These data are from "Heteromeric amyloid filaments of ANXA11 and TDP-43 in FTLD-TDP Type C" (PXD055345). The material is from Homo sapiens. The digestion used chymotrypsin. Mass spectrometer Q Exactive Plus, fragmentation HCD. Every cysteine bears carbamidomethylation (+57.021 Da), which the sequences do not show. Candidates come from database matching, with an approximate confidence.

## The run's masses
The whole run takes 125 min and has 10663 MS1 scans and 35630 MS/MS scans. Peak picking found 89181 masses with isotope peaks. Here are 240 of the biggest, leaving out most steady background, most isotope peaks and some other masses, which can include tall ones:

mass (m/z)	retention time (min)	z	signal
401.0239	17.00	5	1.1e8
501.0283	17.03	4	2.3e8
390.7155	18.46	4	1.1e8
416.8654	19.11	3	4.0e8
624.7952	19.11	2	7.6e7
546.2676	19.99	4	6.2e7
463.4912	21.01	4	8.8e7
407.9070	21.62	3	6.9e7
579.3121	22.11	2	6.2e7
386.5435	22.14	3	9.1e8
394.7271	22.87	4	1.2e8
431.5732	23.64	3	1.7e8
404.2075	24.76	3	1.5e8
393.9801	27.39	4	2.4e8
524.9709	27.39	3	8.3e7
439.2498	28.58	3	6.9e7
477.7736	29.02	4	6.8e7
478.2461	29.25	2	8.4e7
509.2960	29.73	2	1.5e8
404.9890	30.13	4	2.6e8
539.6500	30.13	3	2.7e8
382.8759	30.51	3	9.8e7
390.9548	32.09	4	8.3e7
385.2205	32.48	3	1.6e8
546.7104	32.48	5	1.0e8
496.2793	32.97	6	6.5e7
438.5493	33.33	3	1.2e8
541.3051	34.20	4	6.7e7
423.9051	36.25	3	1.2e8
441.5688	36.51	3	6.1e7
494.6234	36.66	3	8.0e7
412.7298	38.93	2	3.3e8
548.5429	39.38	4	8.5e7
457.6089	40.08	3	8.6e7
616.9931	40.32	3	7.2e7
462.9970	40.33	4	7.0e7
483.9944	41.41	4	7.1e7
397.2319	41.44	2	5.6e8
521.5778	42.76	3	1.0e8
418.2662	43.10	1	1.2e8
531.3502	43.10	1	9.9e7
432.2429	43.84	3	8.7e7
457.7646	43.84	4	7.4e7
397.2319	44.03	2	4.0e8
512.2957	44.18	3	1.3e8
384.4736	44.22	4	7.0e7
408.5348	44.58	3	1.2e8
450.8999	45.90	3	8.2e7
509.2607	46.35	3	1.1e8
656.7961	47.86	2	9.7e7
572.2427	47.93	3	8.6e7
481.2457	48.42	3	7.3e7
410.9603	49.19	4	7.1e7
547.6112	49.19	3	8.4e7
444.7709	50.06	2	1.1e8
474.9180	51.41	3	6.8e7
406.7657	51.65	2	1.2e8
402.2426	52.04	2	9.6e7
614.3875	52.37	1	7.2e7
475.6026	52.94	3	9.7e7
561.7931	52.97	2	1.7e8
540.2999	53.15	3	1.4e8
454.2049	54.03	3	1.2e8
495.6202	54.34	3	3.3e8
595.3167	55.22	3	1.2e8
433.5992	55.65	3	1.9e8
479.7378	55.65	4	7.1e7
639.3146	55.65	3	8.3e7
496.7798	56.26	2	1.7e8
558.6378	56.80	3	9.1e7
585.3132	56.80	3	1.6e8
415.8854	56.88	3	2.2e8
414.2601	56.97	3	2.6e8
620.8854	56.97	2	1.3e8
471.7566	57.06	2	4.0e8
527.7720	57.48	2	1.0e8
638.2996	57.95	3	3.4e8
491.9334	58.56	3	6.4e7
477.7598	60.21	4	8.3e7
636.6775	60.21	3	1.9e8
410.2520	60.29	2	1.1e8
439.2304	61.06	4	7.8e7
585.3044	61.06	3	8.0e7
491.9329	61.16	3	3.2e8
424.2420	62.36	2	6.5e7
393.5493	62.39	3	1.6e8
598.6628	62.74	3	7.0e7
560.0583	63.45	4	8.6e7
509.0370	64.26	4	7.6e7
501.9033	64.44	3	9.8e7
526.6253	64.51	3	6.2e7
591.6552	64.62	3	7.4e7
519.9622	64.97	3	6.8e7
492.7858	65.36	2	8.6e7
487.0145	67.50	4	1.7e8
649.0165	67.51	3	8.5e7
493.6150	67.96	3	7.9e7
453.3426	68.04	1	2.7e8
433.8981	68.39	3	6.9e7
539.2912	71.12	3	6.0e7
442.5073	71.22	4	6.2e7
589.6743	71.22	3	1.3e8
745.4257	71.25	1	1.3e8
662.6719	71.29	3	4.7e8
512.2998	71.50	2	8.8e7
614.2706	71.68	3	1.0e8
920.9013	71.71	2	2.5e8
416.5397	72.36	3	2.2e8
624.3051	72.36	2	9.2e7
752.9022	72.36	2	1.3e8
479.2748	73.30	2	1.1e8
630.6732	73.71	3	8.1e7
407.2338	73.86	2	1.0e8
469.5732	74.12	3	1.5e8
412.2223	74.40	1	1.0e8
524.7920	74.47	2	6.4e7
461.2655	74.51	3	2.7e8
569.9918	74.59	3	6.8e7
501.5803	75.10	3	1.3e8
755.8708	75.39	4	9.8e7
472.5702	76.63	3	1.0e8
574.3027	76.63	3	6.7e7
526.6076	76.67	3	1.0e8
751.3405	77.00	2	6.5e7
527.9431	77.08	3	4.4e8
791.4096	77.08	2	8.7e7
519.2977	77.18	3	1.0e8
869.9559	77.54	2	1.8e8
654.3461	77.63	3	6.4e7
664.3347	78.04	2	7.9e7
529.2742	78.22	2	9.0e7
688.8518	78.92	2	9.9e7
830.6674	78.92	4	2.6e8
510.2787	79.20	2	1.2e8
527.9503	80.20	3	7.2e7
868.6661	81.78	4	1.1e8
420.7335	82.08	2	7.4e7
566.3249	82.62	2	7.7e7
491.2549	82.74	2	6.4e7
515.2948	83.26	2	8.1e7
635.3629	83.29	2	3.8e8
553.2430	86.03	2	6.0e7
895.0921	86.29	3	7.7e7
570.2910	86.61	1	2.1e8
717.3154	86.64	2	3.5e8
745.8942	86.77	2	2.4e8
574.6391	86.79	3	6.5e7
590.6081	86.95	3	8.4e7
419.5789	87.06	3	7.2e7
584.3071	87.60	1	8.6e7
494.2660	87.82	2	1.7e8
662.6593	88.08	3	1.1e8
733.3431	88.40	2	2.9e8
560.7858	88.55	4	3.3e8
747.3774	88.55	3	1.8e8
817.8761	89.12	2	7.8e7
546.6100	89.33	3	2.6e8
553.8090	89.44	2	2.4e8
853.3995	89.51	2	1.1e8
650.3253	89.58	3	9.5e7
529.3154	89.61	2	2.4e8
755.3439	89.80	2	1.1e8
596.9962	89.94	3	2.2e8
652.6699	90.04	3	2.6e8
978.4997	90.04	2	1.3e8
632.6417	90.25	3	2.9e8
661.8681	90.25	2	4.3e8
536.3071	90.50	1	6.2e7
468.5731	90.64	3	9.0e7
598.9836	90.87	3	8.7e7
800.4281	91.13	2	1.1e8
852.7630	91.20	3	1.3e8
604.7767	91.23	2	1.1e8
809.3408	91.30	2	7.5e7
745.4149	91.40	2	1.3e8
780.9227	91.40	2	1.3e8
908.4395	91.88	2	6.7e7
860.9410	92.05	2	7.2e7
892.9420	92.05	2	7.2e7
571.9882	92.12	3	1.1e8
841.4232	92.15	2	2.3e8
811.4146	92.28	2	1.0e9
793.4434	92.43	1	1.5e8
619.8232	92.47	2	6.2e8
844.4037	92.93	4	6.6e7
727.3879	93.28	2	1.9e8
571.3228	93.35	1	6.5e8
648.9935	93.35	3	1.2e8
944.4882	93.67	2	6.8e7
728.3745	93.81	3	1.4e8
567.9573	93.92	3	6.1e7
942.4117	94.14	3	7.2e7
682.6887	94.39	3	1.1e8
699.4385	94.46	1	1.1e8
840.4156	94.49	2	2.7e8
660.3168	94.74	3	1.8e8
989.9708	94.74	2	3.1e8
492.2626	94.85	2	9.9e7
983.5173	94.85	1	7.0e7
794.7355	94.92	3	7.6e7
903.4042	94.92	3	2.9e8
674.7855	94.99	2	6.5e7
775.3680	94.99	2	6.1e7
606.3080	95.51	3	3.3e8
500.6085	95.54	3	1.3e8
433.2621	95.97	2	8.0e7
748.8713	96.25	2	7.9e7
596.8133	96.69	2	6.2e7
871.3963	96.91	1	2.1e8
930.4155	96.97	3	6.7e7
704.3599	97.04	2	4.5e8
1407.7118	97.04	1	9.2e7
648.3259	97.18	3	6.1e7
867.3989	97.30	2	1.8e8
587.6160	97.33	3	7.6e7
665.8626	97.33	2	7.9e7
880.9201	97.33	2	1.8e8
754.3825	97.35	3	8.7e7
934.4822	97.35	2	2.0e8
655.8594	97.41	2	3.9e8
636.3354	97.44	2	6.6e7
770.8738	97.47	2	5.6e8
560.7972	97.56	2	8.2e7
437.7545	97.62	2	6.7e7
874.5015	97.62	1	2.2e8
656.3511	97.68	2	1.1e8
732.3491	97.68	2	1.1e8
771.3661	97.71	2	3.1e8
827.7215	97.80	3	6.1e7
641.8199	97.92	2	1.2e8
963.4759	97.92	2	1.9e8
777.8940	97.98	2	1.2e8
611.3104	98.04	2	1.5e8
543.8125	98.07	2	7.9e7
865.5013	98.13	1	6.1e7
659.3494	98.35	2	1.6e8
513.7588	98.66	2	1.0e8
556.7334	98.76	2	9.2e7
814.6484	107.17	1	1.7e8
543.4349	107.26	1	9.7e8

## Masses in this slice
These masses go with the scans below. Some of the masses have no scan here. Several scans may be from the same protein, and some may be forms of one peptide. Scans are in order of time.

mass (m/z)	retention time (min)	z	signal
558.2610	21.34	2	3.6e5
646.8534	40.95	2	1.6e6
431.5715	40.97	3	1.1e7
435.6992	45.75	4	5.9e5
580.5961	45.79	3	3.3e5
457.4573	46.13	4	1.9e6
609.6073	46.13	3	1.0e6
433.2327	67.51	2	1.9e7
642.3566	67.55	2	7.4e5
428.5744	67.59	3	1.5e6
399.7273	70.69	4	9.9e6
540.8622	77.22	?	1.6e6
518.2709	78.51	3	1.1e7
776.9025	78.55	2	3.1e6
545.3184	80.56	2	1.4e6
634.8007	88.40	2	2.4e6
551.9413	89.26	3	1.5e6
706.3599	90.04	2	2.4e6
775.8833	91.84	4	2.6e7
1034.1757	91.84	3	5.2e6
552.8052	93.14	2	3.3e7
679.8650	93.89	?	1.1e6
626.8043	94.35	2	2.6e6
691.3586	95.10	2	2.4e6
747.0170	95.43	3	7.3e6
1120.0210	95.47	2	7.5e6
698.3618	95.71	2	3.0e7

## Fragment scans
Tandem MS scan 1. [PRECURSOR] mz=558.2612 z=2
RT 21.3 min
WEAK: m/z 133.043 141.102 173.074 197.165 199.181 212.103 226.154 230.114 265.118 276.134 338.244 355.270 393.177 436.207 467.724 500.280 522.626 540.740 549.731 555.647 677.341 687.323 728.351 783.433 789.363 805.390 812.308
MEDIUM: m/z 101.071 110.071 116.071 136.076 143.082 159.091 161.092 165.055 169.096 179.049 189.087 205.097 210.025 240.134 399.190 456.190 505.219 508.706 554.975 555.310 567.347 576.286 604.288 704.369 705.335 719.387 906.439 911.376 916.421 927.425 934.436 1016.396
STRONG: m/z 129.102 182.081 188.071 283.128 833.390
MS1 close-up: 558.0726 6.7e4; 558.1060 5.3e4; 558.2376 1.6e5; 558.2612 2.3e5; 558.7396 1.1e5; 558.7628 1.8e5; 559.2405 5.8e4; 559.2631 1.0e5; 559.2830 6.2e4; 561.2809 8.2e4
Top hit: STCRVTQTY
P(correct): 0.99
Source protein: Alkyldihydroxyacetonephosphate synthase, peroxisomal (AGPS, O00116)
Peak annotations:
| m/z | ion |
|---|---|
| 101.071 | imm. Q |
| 133.043 | imm. C(cam) |
| 136.076 | imm. Y |
| 161.092 | a2 |
| 182.081 | y1 |
| 189.087 | b2 |
| 265.118 | y2-H2O |
| 283.128 | y2 |
| 393.177 | y3-H2O |
| 467.724 | b8++ |
| 505.219 | b4 |
| 604.288 | b5 |
| 677.341 | a6 |
| 687.323 | b6-H2O |
| 705.335 | b6 |
| 833.390 | b7 |
| 916.421 | b8-H2O |
| 927.425 | y7 |
| 934.436 | b8 |

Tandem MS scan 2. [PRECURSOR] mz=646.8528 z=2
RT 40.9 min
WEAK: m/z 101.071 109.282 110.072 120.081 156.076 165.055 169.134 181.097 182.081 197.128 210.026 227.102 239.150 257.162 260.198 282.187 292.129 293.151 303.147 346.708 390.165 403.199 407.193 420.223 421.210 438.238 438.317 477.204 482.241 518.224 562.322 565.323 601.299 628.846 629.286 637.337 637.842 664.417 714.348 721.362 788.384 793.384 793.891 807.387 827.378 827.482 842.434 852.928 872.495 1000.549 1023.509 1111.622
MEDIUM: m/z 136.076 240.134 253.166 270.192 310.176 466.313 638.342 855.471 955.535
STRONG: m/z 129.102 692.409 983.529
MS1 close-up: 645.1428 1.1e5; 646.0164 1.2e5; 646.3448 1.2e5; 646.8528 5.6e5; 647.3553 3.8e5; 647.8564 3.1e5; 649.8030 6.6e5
Top hit: IRPVPEYQKY
P(correct): 0.99
Source protein: Alkyldihydroxyacetonephosphate synthase, peroxisomal (AGPS, O00116)
Peak annotations:
| m/z | ion |
|---|---|
| 101.071 | imm. Q |
| 136.076 | imm. Y |
| 169.134 | internal PV-CO |
| 182.081 | y1 |
| 197.128 | internal PV |
| 227.102 | internal PE |
| 253.166 | b2-NH3 |
| 257.162 | internal QK |
| 270.192 | b2 |
| 282.187 | b5++ |
| 292.129 | internal YQ |
| 293.151 | y2-NH3 |
| 310.176 | y2 |
| 346.708 | b6++ |
| 390.165 | internal PEY |
| 420.223 | y3-H2O |
| 421.210 | y3-NH3 |
| 438.238 | y3 |
| 438.317 | a4 |
| 466.313 | b4 |
| 518.224 | internal PEYQ |
| 601.299 | y4 |
| 637.842 | parent-H2O++ |
| 638.342 | parent-NH3++ |
| 664.417 | a6 |
| 692.409 | b6 |
| 714.348 | internal PVPEYQ |
| 827.482 | a7 |
| 855.471 | b7 |
| 955.535 | a8 |
| 983.529 | b8 |
| 1023.509 | y8 |
| 1111.622 | b9 |

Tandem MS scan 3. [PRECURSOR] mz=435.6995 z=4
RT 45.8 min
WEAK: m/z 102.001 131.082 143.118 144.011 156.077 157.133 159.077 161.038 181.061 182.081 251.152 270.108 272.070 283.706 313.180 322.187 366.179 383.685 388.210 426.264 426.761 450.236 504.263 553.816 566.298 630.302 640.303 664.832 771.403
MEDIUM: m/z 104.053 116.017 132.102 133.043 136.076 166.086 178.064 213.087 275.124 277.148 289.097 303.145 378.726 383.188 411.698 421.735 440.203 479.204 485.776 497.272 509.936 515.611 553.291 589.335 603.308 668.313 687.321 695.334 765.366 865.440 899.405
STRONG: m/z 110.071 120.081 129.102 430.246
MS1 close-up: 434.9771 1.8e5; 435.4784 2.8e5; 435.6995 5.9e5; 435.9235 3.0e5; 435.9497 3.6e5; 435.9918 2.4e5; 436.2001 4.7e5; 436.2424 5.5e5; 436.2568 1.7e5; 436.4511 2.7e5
Top hit: CQGPRMSTGPDIHHF
P(correct): 0.99
Source protein: Alkyldihydroxyacetonephosphate synthase, peroxisomal (AGPS, O00116)
Peak annotations:
| m/z | ion |
|---|---|
| 104.053 | imm. M |
| 110.071 | imm. H |
| 120.081 | imm. F |
| 131.082 | internal TG-CO |
| 133.043 | a1 |
| 159.077 | internal TG |
| 166.086 | y1 |
| 213.087 | internal PD |
| 251.152 | internal IH |
| 270.108 | internal GPD |
| 272.070 | b2-NH3 |
| 275.124 | internal HH |
| 277.148 | y4++ |
| 289.097 | b2 |
| 303.145 | y2 |
| 366.179 | internal DIH |
| 383.188 | y6++ |
| 388.210 | internal IHH |
| 411.698 | y7++ |
| 440.203 | y3 |
| 479.204 | b9-H2O++ |
| 553.291 | y4 |
| 630.302 | internal PRMSTG |
| 640.303 | y11-H2O++ |
| 668.313 | y5 |
| 765.366 | y6 |

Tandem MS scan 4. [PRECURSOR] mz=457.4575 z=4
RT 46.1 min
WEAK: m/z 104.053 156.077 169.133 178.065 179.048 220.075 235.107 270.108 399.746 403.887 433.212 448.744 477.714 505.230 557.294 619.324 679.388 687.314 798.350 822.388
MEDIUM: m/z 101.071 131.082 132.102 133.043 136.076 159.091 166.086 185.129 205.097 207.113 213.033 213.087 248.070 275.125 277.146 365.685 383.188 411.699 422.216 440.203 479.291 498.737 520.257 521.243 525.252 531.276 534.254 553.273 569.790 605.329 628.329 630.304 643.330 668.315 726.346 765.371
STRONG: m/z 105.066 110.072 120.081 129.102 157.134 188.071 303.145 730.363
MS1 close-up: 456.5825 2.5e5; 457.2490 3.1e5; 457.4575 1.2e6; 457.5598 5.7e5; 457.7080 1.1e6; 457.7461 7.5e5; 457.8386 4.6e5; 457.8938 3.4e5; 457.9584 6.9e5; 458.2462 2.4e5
Against scan 3, the neutral mass is about 87.03 Da heavier. Recurring here: scan 3's y1, y2, y3, y4++, y5, y6, y6++ and y7++.
Top hit: SCQGPRMSTGPDIHHF
P(correct): 0.99
Source protein: Alkyldihydroxyacetonephosphate synthase, peroxisomal (AGPS, O00116)
Peak annotations:
| m/z | ion |
|---|---|
| 101.071 | imm. Q |
| 104.053 | imm. M |
| 110.072 | imm. H |
| 120.081 | imm. F |
| 133.043 | imm. C(cam) |
| 166.086 | y1 |
| 220.075 | a2 |
| 248.070 | b2 |
| 270.108 | internal GPD |
| 277.146 | y4++ |
| 303.145 | y2 |
| 383.188 | y6++ |
| 411.699 | y7++ |
| 433.212 | y11+++ |
| 440.203 | y3 |
| 630.304 | internal PRMSTG |
| 668.315 | y5 |
| 726.346 | y13++ |
| 765.371 | y6 |
| 822.388 | y7 |

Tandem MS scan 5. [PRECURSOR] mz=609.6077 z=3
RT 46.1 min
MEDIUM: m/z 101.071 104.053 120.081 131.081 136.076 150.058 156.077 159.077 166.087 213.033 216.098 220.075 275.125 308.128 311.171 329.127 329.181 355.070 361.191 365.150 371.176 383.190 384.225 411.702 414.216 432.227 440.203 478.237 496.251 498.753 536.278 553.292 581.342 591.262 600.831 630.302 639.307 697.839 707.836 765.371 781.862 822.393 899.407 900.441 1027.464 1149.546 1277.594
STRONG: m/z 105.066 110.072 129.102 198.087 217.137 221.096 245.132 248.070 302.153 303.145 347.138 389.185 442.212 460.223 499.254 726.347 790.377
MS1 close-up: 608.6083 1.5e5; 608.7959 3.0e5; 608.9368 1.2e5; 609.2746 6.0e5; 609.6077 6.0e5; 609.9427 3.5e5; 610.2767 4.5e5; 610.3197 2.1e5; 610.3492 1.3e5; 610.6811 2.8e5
Same neutral mass as scan 4, in a different charge state and at about the same time. Recurring here: that scan's y1, y2, y3, y6, y6++, y7, y7++ and y13++.
Top hit: SCQGPRMSTGPDIHHF
P(correct): 0.99
Source protein: Alkyldihydroxyacetonephosphate synthase, peroxisomal (AGPS, O00116)
Peak annotations:
| m/z | ion |
|---|---|
| 101.071 | imm. Q |
| 104.053 | imm. M |
| 110.072 | imm. H |
| 120.081 | imm. F |
| 166.087 | y1 |
| 220.075 | a2 |
| 248.070 | b2 |
| 303.145 | y2 |
| 383.190 | y6++ |
| 411.702 | y7++ |
| 440.203 | y3 |
| 553.292 | y4 |
| 630.302 | internal PRMSTG |
| 697.839 | y12++ |
| 726.347 | y13++ |
| 765.371 | y6 |
| 781.862 | y14-NH3++ |
| 790.377 | y14++ |
| 822.393 | y7 |

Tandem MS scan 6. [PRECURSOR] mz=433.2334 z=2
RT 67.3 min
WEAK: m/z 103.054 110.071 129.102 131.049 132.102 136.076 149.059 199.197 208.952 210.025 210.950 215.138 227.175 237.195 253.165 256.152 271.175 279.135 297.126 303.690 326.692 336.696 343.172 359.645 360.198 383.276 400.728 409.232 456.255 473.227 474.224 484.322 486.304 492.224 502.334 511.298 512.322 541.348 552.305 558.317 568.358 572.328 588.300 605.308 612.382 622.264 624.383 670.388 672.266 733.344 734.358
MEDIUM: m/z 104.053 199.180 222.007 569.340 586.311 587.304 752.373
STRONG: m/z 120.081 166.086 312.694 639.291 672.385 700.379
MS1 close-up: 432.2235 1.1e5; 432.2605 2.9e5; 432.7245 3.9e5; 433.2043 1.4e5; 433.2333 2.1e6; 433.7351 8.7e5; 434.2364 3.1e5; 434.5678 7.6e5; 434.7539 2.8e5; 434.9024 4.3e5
Top hit: LLREGMF
P(correct): 0.90
Source protein: Alkyldihydroxyacetonephosphate synthase, peroxisomal (AGPS, O00116)
Peak annotations:
| m/z | ion |
|---|---|
| 104.053 | imm. M |
| 120.081 | imm. F |
| 166.086 | y1 |
| 199.180 | a2 |
| 227.175 | b2 |
| 297.126 | y2 |
| 343.172 | internal REG |
| 383.276 | b3 |
| 456.255 | internal LREG |
| 484.322 | a4 |
| 512.322 | b4 |
| 541.348 | a5 |
| 569.340 | b5 |
| 622.264 | y5-NH3 |
| 639.291 | y5 |
| 672.385 | a6 |
| 700.379 | b6 |
| 734.358 | y6-H2O |
| 752.373 | y6 |

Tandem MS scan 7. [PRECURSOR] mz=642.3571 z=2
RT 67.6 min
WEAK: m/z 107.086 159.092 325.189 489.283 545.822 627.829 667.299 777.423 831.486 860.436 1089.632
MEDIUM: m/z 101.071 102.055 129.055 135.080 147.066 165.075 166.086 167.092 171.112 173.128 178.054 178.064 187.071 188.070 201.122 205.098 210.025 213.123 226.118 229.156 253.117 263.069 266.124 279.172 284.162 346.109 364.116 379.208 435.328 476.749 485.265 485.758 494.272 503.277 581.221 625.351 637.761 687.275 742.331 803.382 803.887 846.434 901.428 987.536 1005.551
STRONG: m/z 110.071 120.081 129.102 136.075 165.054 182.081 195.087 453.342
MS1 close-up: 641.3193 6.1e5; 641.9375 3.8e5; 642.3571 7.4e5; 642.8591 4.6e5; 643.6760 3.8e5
Top hit: GHALKPQVSSIF
P(correct): 0.99
Source protein: Alkyldihydroxyacetonephosphate synthase, peroxisomal (AGPS, O00116)
Peak annotations:
| m/z | ion |
|---|---|
| 101.071 | imm. Q |
| 110.071 | imm. H |
| 120.081 | imm. F |
| 166.086 | y1 |
| 167.092 | a2 |
| 195.087 | b2 |
| 266.124 | b3 |
| 279.172 | y2 |
| 325.189 | internal PQV |
| 379.208 | b4 |
| 494.272 | b10-H2O++ |
| 503.277 | b10++ |
| 777.423 | y7 |
| 831.486 | b8 |
| 987.536 | b10-H2O |
| 1005.551 | b10 |
| 1089.632 | y10 |

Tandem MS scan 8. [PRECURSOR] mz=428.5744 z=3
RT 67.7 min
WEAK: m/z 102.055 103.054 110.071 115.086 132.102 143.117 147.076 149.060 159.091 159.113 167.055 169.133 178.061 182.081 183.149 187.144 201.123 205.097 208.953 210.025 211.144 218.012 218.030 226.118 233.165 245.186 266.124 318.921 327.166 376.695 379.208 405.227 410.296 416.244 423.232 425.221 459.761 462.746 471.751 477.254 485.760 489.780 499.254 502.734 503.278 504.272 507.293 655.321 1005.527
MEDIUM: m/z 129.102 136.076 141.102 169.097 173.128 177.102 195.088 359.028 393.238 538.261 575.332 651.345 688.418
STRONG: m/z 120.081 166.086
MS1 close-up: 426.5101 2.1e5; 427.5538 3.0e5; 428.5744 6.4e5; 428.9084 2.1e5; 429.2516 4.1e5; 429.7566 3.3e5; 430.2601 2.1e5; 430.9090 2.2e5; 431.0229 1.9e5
The same neutral mass as scan 7, in a different charge state and at about the same time. The peaks in common include scan 7's b2, b3, b4, b10++ and y1.
Top hit: GHALKPQVSSIF
P(correct): 0.99
Source protein: Alkyldihydroxyacetonephosphate synthase, peroxisomal (AGPS, O00116)
Peak annotations:
| m/z | ion |
|---|---|
| 110.071 | imm. H |
| 120.081 | imm. F |
| 166.086 | y1 |
| 195.088 | b2 |
| 266.124 | b3 |
| 379.208 | b4 |
| 416.244 | b8++ |
| 459.761 | b9++ |
| 499.254 | internal PQVSS |
| 503.278 | b10++ |

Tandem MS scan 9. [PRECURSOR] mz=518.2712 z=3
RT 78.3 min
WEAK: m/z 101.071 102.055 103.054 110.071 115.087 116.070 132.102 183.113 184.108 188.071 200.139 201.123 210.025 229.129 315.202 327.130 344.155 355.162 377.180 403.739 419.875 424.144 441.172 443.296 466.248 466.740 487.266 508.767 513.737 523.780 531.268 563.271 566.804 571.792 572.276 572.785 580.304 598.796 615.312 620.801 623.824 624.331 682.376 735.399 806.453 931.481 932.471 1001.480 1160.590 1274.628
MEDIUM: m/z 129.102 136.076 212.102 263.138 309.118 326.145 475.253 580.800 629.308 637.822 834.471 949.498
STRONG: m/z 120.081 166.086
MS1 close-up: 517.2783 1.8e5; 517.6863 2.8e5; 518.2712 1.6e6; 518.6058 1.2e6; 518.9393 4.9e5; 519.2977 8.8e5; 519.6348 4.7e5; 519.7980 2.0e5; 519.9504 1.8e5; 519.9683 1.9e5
Top hit: KSVKEYVDPNNIF
P(correct): 0.99
Source protein: Alkyldihydroxyacetonephosphate synthase, peroxisomal (AGPS, O00116)
Peak annotations:
| m/z | ion |
|---|---|
| 102.055 | imm. E |
| 120.081 | imm. F |
| 136.076 | imm. Y |
| 166.086 | y1 |
| 184.108 | internal PN-CO |
| 212.102 | internal PN |
| 263.138 | internal YV |
| 315.202 | b3 |
| 326.145 | internal PNN |
| 327.130 | internal DPN |
| 441.172 | internal DPNN |
| 443.296 | b4 |
| 466.248 | b8-H2O++ |
| 466.740 | b8-NH3++ |
| 475.253 | b8++ |
| 523.780 | b9++ |
| 571.792 | b10-H2O++ |
| 580.800 | b10++ |
| 629.308 | b11-NH3++ |
| 637.822 | b11++ |
| 735.399 | b6 |
| 834.471 | b7 |
| 931.481 | b8-H2O |
| 932.471 | b8-NH3 |
| 949.498 | b8 |
| 1160.590 | b10 |
| 1274.628 | b11 |

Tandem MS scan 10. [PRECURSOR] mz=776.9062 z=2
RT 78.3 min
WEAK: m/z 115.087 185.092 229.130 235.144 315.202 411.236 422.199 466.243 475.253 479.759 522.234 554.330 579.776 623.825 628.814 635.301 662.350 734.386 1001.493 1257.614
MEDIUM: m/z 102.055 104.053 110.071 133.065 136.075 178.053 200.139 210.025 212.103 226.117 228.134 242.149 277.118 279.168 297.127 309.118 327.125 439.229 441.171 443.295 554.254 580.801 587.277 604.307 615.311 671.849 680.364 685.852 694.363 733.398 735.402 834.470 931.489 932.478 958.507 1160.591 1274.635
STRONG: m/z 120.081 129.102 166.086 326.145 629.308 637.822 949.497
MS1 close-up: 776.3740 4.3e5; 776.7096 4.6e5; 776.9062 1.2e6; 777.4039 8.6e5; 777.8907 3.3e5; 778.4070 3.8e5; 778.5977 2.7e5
The same neutral mass as scan 9, at another charge and at about the same time. Shared peaks include scan 9's b7, b8, b8++, b10, b10++, b11, b11++ and y1.
Top hit: KSVKEYVDPNNIF
P(correct): 0.99
Source protein: Alkyldihydroxyacetonephosphate synthase, peroxisomal (AGPS, O00116)
Peak annotations:
| m/z | ion |
|---|---|
| 102.055 | imm. E |
| 120.081 | imm. F |
| 136.075 | imm. Y |
| 166.086 | y1 |
| 200.139 | internal NI-CO |
| 212.103 | internal PN |
| 228.134 | internal NI |
| 279.168 | y2 |
| 315.202 | b3 |
| 326.145 | internal PNN |
| 439.229 | internal PNNI |
| 441.171 | internal DPNN |
| 443.295 | b4 |
| 466.243 | b8-H2O++ |
| 475.253 | b8++ |
| 554.330 | b5-H2O |
| 580.801 | b10++ |
| 587.277 | y5-NH3 |
| 604.307 | y5 |
| 628.814 | b11-H2O++ |
| 629.308 | b11-NH3++ |
| 637.822 | b11++ |
| 685.852 | b12-NH3++ |
| 694.363 | b12++ |
| 735.402 | b6 |
| 834.470 | b7 |
| 931.489 | b8-H2O |
| 932.478 | b8-NH3 |
| 949.497 | b8 |
| 1160.591 | b10 |
| 1257.614 | b11-NH3 |
| 1274.635 | b11 |

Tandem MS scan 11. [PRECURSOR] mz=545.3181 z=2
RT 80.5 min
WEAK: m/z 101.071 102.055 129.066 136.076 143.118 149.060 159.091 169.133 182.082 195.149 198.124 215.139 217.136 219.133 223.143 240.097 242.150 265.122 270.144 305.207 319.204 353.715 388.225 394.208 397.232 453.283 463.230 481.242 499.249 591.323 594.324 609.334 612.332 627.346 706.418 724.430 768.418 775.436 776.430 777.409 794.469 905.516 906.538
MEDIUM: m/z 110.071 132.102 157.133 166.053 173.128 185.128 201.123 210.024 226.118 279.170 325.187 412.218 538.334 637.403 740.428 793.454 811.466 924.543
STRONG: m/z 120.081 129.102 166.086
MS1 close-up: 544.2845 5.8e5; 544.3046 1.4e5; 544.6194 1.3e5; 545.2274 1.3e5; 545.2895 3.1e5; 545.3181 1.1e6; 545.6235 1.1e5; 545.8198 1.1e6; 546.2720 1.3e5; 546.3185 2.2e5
Relative to scan 7, the neutral mass is about 194.08 Da lighter. The peaks in common include that scan's y1, y2 and y7. Shifted by that mass: scan 7's b4 to 185.128 (b2 here), b8 to 637.403 (b6 here), b10 to 811.466 (b8 here).
Top hit: ALKPQVSSIF
P(correct): 0.99
Source protein: Alkyldihydroxyacetonephosphate synthase, peroxisomal (AGPS, O00116)
Peak annotations:
| m/z | ion |
|---|---|
| 101.071 | imm. Q |
| 120.081 | imm. F |
| 157.133 | a2 |
| 166.086 | y1 |
| 173.128 | internal SI-CO |
| 185.128 | b2 |
| 198.124 | internal PQ-CO |
| 201.123 | internal SI |
| 226.118 | internal PQ |
| 279.170 | y2 |
| 319.204 | b6++ |
| 325.187 | internal PQV |
| 353.715 | b7-H2O++ |
| 397.232 | b8-H2O++ |
| 412.218 | internal PQVS |
| 453.283 | internal KPQV |
| 499.249 | internal PQVSS |
| 538.334 | b5 |
| 612.332 | internal PQVSSI |
| 637.403 | b6 |
| 706.418 | b7-H2O |
| 724.430 | b7 |
| 777.409 | y7 |
| 793.454 | b8-H2O |
| 811.466 | b8 |
| 906.538 | b9-H2O |
| 924.543 | b9 |

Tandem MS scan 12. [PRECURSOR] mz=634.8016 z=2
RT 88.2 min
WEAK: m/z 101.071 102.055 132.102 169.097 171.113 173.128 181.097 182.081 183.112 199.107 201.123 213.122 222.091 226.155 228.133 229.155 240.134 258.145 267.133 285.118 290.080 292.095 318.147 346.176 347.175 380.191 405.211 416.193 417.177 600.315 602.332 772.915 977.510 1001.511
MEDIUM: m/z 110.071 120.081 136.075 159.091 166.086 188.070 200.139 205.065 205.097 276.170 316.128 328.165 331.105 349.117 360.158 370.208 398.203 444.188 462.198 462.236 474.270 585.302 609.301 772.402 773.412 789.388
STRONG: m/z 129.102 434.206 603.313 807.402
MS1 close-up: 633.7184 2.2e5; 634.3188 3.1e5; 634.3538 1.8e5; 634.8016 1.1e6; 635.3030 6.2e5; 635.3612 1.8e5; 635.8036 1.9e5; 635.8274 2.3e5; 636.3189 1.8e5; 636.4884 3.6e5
Top hit: SGM(ox)GLPTFKEW
P(correct): 0.99
Source protein: Alkyldihydroxyacetonephosphate synthase, peroxisomal (AGPS, O00116)
Peak annotations:
| m/z | ion |
|---|---|
| 102.055 | imm. E |
| 120.081 | imm. F |
| 159.091 | imm. W |
| 205.097 | y1 |
| 285.118 | b4-CH4SO |
| 292.095 | b3 |
| 316.128 | y2-H2O |
| 318.147 | internal M(ox)GL |
| 328.165 | internal PTF-H2O |
| 331.105 | b4-H2O |
| 346.176 | internal PTF |
| 349.117 | b4 |
| 398.203 | b5-CH4SO |
| 405.211 | internal FKE |
| 434.206 | a5 |
| 444.188 | b5-H2O |
| 462.198 | b5 |
| 462.236 | y3 |
| 474.270 | internal PTFK |
| 603.313 | internal PTFKE |
| 609.301 | y4 |
| 789.388 | y6-H2O |
| 807.402 | y6 |
| 977.510 | y8 |

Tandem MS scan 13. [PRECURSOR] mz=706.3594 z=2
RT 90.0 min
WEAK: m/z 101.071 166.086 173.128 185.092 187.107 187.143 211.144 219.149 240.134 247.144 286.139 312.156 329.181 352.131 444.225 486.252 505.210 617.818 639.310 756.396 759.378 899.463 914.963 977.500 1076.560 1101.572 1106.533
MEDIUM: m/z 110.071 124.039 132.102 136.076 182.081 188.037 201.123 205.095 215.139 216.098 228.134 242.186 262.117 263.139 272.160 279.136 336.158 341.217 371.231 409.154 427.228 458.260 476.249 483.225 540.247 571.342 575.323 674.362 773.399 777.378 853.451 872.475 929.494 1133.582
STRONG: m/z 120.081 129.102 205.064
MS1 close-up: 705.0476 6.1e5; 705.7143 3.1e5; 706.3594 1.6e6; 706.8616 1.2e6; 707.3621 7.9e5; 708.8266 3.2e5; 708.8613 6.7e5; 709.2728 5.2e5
Top hit: LKESISDVGFGM(ox)L
P(correct): 0.99
Source protein: Alkyldihydroxyacetonephosphate synthase, peroxisomal (AGPS, O00116)
Peak annotations:
| m/z | ion |
|---|---|
| 120.081 | imm. F |
| 132.102 | y1 |
| 215.139 | y2-CH4SO |
| 242.186 | b2 |
| 262.117 | internal GFG |
| 272.160 | y3-CH4SO |
| 279.136 | y2 |
| 336.158 | y3 |
| 352.131 | internal FGM(ox) |
| 371.231 | b3 |
| 409.154 | internal GFGM(ox) |
| 458.260 | b4 |
| 476.249 | y5-CH4SO |
| 483.225 | y4 |
| 540.247 | y5 |
| 571.342 | b5 |
| 639.310 | y6 |
| 674.362 | parent-CH4SO++ |
| 773.399 | b7 |
| 777.378 | y8-CH4SO |
| 872.475 | b8 |
| 929.494 | b9 |
| 1076.560 | b10 |
| 1106.533 | y11-CH4SO |
| 1133.582 | b11 |

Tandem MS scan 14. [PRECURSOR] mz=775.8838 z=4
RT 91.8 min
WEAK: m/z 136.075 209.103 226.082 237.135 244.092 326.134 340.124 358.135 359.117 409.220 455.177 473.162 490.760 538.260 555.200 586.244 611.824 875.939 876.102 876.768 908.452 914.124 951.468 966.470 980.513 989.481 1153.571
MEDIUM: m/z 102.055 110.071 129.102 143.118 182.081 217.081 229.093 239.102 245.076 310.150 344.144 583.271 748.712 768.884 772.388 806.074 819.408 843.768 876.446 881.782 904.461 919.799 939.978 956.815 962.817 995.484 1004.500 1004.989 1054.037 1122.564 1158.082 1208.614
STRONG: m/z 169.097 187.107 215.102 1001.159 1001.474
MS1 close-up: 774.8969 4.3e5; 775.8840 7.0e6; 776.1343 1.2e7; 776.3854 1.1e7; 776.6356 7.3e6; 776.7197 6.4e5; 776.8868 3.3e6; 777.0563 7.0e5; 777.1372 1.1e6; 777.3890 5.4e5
Top hit: VDENNLTAHVEAGITGQELERQLKESGY
P(correct): 0.99
Source protein: Alkyldihydroxyacetonephosphate synthase, peroxisomal (AGPS, O00116)
Peak annotations:
| m/z | ion |
|---|---|
| 102.055 | imm. E |
| 110.071 | imm. H |
| 136.075 | imm. Y |
| 182.081 | y1 |
| 187.107 | a2 |
| 209.103 | internal AH |
| 215.102 | b2 |
| 217.081 | internal ES |
| 226.082 | internal EN-H2O |
| 229.093 | internal NN |
| 237.135 | internal HV |
| 239.102 | y2 |
| 244.092 | internal EN |
| 245.076 | internal DE |
| 310.150 | internal TAH |
| 326.134 | y3 |
| 340.124 | internal ENN-H2O |
| 344.144 | b3 |
| 358.135 | internal ENN |
| 359.117 | internal DEN |
| 409.220 | internal TAHV |
| 455.177 | y4 |
| 473.162 | internal DENN |
| 490.760 | y8++ |
| 538.260 | b10-H2O++ |
| 555.200 | b5-NH3 |
| 583.271 | y5 |
| 611.824 | y10++ |
| 748.712 | y20+++ |
| 768.884 | y13++ |
| 772.388 | y21+++ |
| 806.074 | y22+++ |
| 819.408 | y14++ |
| 843.768 | y23+++ |
| 881.782 | y24+++ |
| 904.461 | y16++ |
| 919.799 | y25+++ |
| 939.978 | y17++ |
| 962.817 | y26+++ |
| 980.513 | y8 |
| 1001.159 | y27+++ |
| 1004.500 | y18++ |
| 1054.037 | y19++ |
| 1122.564 | y20++ |
| 1158.082 | y21++ |
| 1208.614 | y22++ |

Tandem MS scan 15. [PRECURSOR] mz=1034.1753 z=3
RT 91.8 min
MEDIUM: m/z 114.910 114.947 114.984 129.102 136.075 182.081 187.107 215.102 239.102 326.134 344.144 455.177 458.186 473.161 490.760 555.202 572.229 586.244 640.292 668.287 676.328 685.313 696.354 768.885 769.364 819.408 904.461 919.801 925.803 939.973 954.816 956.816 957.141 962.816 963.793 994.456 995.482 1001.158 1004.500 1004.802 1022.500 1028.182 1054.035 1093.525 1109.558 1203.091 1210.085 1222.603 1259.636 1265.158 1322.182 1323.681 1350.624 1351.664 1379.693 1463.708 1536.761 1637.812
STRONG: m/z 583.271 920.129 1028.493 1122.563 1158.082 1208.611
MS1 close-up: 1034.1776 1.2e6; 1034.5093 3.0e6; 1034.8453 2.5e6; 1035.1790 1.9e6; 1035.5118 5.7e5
The same neutral mass as scan 14, in a different charge state and at about the same time. Shared peaks include scan 14's y18++, y19++, y20++, y21++, y22++, y25+++, y26+++ and y27+++.
Top hit: VDENNLTAHVEAGITGQELERQLKESGY
P(correct): 0.99
Source protein: Alkyldihydroxyacetonephosphate synthase, peroxisomal (AGPS, O00116)
Peak annotations:
| m/z | ion |
|---|---|
| 136.075 | imm. Y |
| 182.081 | y1 |
| 187.107 | a2 |
| 215.102 | b2 |
| 239.102 | y2 |
| 326.134 | y3 |
| 344.144 | b3 |
| 455.177 | y4 |
| 458.186 | b4 |
| 473.161 | internal DENN |
| 490.760 | y8++ |
| 555.202 | b5-NH3 |
| 572.229 | b5 |
| 583.271 | y5 |
| 668.287 | b6-NH3 |
| 685.313 | b6 |
| 696.354 | y6 |
| 768.885 | y13++ |
| 819.408 | y14++ |
| 904.461 | y16++ |
| 919.801 | y25+++ |
| 920.129 | y25+++ iso1 |
| 939.973 | y17++ |
| 962.816 | y26+++ |
| 994.456 | b9 |
| 1001.158 | y27+++ |
| 1004.500 | y18++ |
| 1028.493 | parent-NH3+++ |
| 1054.035 | y19++ |
| 1093.525 | b10 |
| 1109.558 | y9 |
| 1122.563 | y20++ |
| 1158.082 | y21++ |
| 1203.091 | b22++ |
| 1208.611 | y22++ |
| 1259.636 | b23++ |
| 1265.158 | y23++ |
| 1323.681 | b24++ |
| 1350.624 | b13 |
| 1379.693 | b25-NH3++ |
| 1463.708 | b14 |
| 1536.761 | y13 |
| 1637.812 | y14 |

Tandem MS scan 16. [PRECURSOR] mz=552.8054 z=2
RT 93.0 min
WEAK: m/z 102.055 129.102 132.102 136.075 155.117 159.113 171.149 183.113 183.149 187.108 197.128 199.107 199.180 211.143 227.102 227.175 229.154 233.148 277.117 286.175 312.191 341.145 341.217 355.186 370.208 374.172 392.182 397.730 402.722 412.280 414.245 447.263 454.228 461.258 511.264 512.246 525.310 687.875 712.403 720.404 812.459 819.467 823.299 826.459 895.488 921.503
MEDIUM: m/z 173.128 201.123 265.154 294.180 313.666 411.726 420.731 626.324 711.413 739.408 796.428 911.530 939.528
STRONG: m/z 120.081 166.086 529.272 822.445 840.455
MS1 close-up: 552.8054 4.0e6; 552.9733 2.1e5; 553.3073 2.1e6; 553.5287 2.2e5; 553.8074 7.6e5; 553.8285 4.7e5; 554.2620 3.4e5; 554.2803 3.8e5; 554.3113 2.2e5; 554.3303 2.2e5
Top hit: RGISDPLTVF
P(correct): 0.99
Source protein: Alkyldihydroxyacetonephosphate synthase, peroxisomal (AGPS, O00116)
Peak annotations:
| m/z | ion |
|---|---|
| 120.081 | imm. F |
| 166.086 | y1 |
| 173.128 | internal IS-CO |
| 183.113 | internal IS-H2O |
| 183.149 | internal PL-CO |
| 201.123 | internal IS |
| 211.143 | internal PL |
| 265.154 | y2 |
| 294.180 | internal PLT-H2O |
| 312.191 | internal PLT |
| 313.666 | b6++ |
| 370.208 | b7++ |
| 411.726 | b8-H2O++ |
| 414.245 | b4 |
| 420.731 | b8++ |
| 461.258 | b9-H2O++ |
| 511.264 | b5-H2O |
| 512.246 | b5-NH3 |
| 529.272 | b5 |
| 626.324 | b6 |
| 711.413 | a7 |
| 739.408 | b7 |
| 812.459 | a8 |
| 822.445 | b8-H2O |
| 840.455 | b8 |
| 911.530 | a9 |
| 939.528 | b9 |

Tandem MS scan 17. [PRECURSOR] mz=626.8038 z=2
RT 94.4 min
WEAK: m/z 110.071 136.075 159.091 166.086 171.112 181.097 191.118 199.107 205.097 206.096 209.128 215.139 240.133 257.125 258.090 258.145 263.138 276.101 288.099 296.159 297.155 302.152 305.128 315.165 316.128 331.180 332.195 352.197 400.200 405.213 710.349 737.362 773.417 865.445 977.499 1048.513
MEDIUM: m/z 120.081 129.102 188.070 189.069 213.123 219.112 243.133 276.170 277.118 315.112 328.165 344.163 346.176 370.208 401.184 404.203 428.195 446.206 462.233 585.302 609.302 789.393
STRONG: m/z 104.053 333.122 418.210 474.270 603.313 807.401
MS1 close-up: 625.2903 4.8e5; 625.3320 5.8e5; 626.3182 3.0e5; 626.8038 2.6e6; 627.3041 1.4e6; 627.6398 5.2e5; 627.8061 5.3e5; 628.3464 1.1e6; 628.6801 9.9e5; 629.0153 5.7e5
Against scan 12, this peptide measures about 16.00 Da lighter. Recurring here: that scan's y1, y3, y4, y6 and y8. Moved by the same mass: scan 12's b3 to 276.101, b4 to 333.122, b5 to 446.206.
Top hit: SGMGLPTFKEW
P(correct): 0.99
Source protein: Alkyldihydroxyacetonephosphate synthase, peroxisomal (AGPS, O00116)
Peak annotations:
| m/z | ion |
|---|---|
| 104.053 | imm. M |
| 120.081 | imm. F |
| 159.091 | imm. W |
| 205.097 | y1 |
| 258.090 | b3-H2O |
| 276.101 | b3 |
| 302.152 | internal MGL |
| 305.128 | a4 |
| 315.112 | b4-H2O |
| 316.128 | y2-H2O |
| 328.165 | internal PTF-H2O |
| 333.122 | b4 |
| 346.176 | internal PTF |
| 404.203 | y6++ |
| 405.213 | internal FKE |
| 418.210 | a5 |
| 428.195 | b5-H2O |
| 446.206 | b5 |
| 462.233 | y3 |
| 474.270 | internal PTFK |
| 603.313 | internal PTFKE |
| 609.302 | y4 |
| 710.349 | y5 |
| 789.393 | y6-H2O |
| 807.401 | y6 |
| 977.499 | y8 |
| 1048.513 | b10 |

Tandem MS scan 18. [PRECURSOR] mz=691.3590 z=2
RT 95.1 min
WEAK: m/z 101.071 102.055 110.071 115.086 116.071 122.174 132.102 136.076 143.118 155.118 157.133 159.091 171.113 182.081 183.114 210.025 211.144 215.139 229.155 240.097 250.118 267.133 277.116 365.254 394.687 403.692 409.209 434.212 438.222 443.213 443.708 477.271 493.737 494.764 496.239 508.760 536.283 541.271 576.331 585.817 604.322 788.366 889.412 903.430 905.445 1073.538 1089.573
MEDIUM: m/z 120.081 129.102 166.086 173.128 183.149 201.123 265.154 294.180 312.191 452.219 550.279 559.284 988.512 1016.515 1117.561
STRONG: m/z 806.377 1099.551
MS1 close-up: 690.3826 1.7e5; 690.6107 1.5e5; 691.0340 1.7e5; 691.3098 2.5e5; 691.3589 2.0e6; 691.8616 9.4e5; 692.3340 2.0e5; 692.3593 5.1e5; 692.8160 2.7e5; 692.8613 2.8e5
Against scan 16, this peptide measures about 277.11 Da heavier. The peaks in common include that scan's y1 and y2. Moved by the same mass, divided by the ion's charge: scan 16's b5 to 806.377 (b7 here), b6 to 903.430 (b8 here), b6++ to 452.219 (b8++ here), b7 to 1016.515 (b9 here), b7++ to 508.760 (b9++ here).
Top hit: NYRGISDPLTVF
P(correct): 0.99
Source protein: Alkyldihydroxyacetonephosphate synthase, peroxisomal (AGPS, O00116)
Peak annotations:
| m/z | ion |
|---|---|
| 120.081 | imm. F |
| 136.076 | imm. Y |
| 143.118 | internal GI-CO |
| 166.086 | y1 |
| 171.113 | internal GI |
| 173.128 | internal IS-CO |
| 183.114 | internal IS-H2O |
| 183.149 | internal PL-CO |
| 201.123 | internal IS |
| 211.144 | internal PL |
| 215.139 | internal LT |
| 250.118 | a2 |
| 265.154 | y2 |
| 294.180 | internal PLT-H2O |
| 312.191 | internal PLT |
| 394.687 | b7-H2O++ |
| 403.692 | b7++ |
| 434.212 | b3 |
| 443.213 | b8-H2O++ |
| 443.708 | b8-NH3++ |
| 452.219 | b8++ |
| 508.760 | b9++ |
| 550.279 | b10-H2O++ |
| 559.284 | b10++ |
| 604.322 | b5 |
| 788.366 | b7-H2O |
| 806.377 | b7 |
| 903.430 | b8 |
| 988.512 | a9 |
| 1016.515 | b9 |
| 1089.573 | a10 |
| 1099.551 | b10-H2O |
| 1117.561 | b10 |

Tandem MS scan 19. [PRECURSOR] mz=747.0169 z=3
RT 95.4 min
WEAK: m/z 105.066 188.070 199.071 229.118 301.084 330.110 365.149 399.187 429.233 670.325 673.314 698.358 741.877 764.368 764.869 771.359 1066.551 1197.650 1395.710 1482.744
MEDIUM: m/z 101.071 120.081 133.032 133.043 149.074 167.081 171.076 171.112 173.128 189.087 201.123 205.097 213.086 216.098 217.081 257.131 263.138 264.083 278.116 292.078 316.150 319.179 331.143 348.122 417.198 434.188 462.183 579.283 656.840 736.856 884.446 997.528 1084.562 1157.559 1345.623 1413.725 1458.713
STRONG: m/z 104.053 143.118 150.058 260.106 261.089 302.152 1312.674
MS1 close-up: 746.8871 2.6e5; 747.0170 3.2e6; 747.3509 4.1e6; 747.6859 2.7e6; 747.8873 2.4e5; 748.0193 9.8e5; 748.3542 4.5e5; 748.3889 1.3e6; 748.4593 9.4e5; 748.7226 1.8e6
Top hit: GLMCPADETRTIISLDTSQM
P(correct): 0.90
Source protein: Alkyldihydroxyacetonephosphate synthase, peroxisomal (AGPS, O00116)
Peak annotations:
| m/z | ion |
|---|---|
| 101.071 | imm. Q |
| 104.053 | imm. M |
| 133.043 | imm. C(cam) |
| 143.118 | a2 |
| 150.058 | y1 |
| 171.112 | b2 |
| 260.106 | y2-H2O |
| 261.089 | y2-NH3 |
| 278.116 | y2 |
| 302.152 | b3 |
| 316.150 | internal SLD |
| 348.122 | y3-NH3 |
| 365.149 | y3 |
| 417.198 | internal SLDT |
| 429.233 | internal ISLD |
| 434.188 | a4 |
| 462.183 | b4 |
| 673.314 | b12++ |
| 764.368 | b14-H2O++ |
| 764.869 | b14-H2O++ iso1 |
| 1345.623 | b12 |
| 1458.713 | b13 |

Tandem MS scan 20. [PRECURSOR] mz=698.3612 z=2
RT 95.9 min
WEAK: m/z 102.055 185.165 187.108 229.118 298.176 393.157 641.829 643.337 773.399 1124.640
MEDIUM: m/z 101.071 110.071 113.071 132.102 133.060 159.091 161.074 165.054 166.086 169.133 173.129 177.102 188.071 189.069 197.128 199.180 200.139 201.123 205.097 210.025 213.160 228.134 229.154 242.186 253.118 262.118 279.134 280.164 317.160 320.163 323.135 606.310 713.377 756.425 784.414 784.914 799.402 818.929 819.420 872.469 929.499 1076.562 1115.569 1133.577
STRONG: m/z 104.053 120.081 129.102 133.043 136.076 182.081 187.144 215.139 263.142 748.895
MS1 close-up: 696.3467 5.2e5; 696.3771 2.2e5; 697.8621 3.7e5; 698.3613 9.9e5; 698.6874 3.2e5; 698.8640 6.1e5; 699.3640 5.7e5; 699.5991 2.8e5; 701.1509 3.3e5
Compared with scan 13, the neutral mass is about 16.00 Da lighter. Shared peaks include scan 13's b2, b7, b8, b9, b10, b11 and y1. Shifted by that mass: that scan's y2 to 263.142, y3 to 320.163.
Top hit: LKESISDVGFGML
P(correct): 0.99
Source protein: Alkyldihydroxyacetonephosphate synthase, peroxisomal (AGPS, O00116)
Peak annotations:
| m/z | ion |
|---|---|
| 102.055 | imm. E |
| 104.053 | imm. M |
| 120.081 | imm. F |
| 132.102 | y1 |
| 242.186 | b2 |
| 262.118 | internal GFG |
| 263.142 | y2 |
| 320.163 | y3 |
| 393.157 | internal GFGM |
| 773.399 | b7 |
| 872.469 | b8 |
| 929.499 | b9 |
| 1076.562 | b10 |
| 1115.569 | b11-H2O |
| 1133.577 | b11 |

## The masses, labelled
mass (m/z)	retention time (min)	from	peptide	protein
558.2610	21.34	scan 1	STCRVTQTY	AGPS
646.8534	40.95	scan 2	IRPVPEYQKY	AGPS
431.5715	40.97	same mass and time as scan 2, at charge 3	IRPVPEYQKY	AGPS
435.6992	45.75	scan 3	CQGPRMSTGPDIHHF	AGPS
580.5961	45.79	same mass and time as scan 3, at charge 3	CQGPRMSTGPDIHHF	AGPS
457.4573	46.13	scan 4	SCQGPRMSTGPDIHHF	AGPS
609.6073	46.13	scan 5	SCQGPRMSTGPDIHHF	AGPS
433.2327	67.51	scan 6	LLREGMF	AGPS
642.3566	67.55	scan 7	GHALKPQVSSIF	AGPS
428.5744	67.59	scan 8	GHALKPQVSSIF	AGPS
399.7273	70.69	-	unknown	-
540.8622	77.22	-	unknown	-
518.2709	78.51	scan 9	KSVKEYVDPNNIF	AGPS
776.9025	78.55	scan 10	KSVKEYVDPNNIF	AGPS
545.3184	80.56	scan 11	ALKPQVSSIF	AGPS
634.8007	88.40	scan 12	SGM(ox)GLPTFKEW	AGPS
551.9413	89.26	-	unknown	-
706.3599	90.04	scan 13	LKESISDVGFGM(ox)L	AGPS
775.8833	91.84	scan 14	VDENNLTAHVEAGITGQELERQLKESGY	AGPS
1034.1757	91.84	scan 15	VDENNLTAHVEAGITGQELERQLKESGY	AGPS
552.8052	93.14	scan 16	RGISDPLTVF	AGPS
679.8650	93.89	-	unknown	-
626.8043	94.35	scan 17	SGMGLPTFKEW	AGPS
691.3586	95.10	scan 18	NYRGISDPLTVF	AGPS
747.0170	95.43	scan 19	GLMCPADETRTIISLDTSQM	AGPS
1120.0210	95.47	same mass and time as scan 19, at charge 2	GLMCPADETRTIISLDTSQM	AGPS
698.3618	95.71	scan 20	LKESISDVGFGML	AGPS

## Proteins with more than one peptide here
- Scans 1, 2, 3, 4, 5, 6, 7, 8, 9, 10, 11, 12, 13, 14, 15, 16, 17, 18, 19 and 20: 14 peptides of Alkyldihydroxyacetonephosphate synthase, peroxisomal (AGPS, O00116). These scans cover residues 121-131, 196-202, 244-263, 269-296, 348-363, 381-390, 429-440, 563-571, 584-595 and 627-652 of its 658 residues.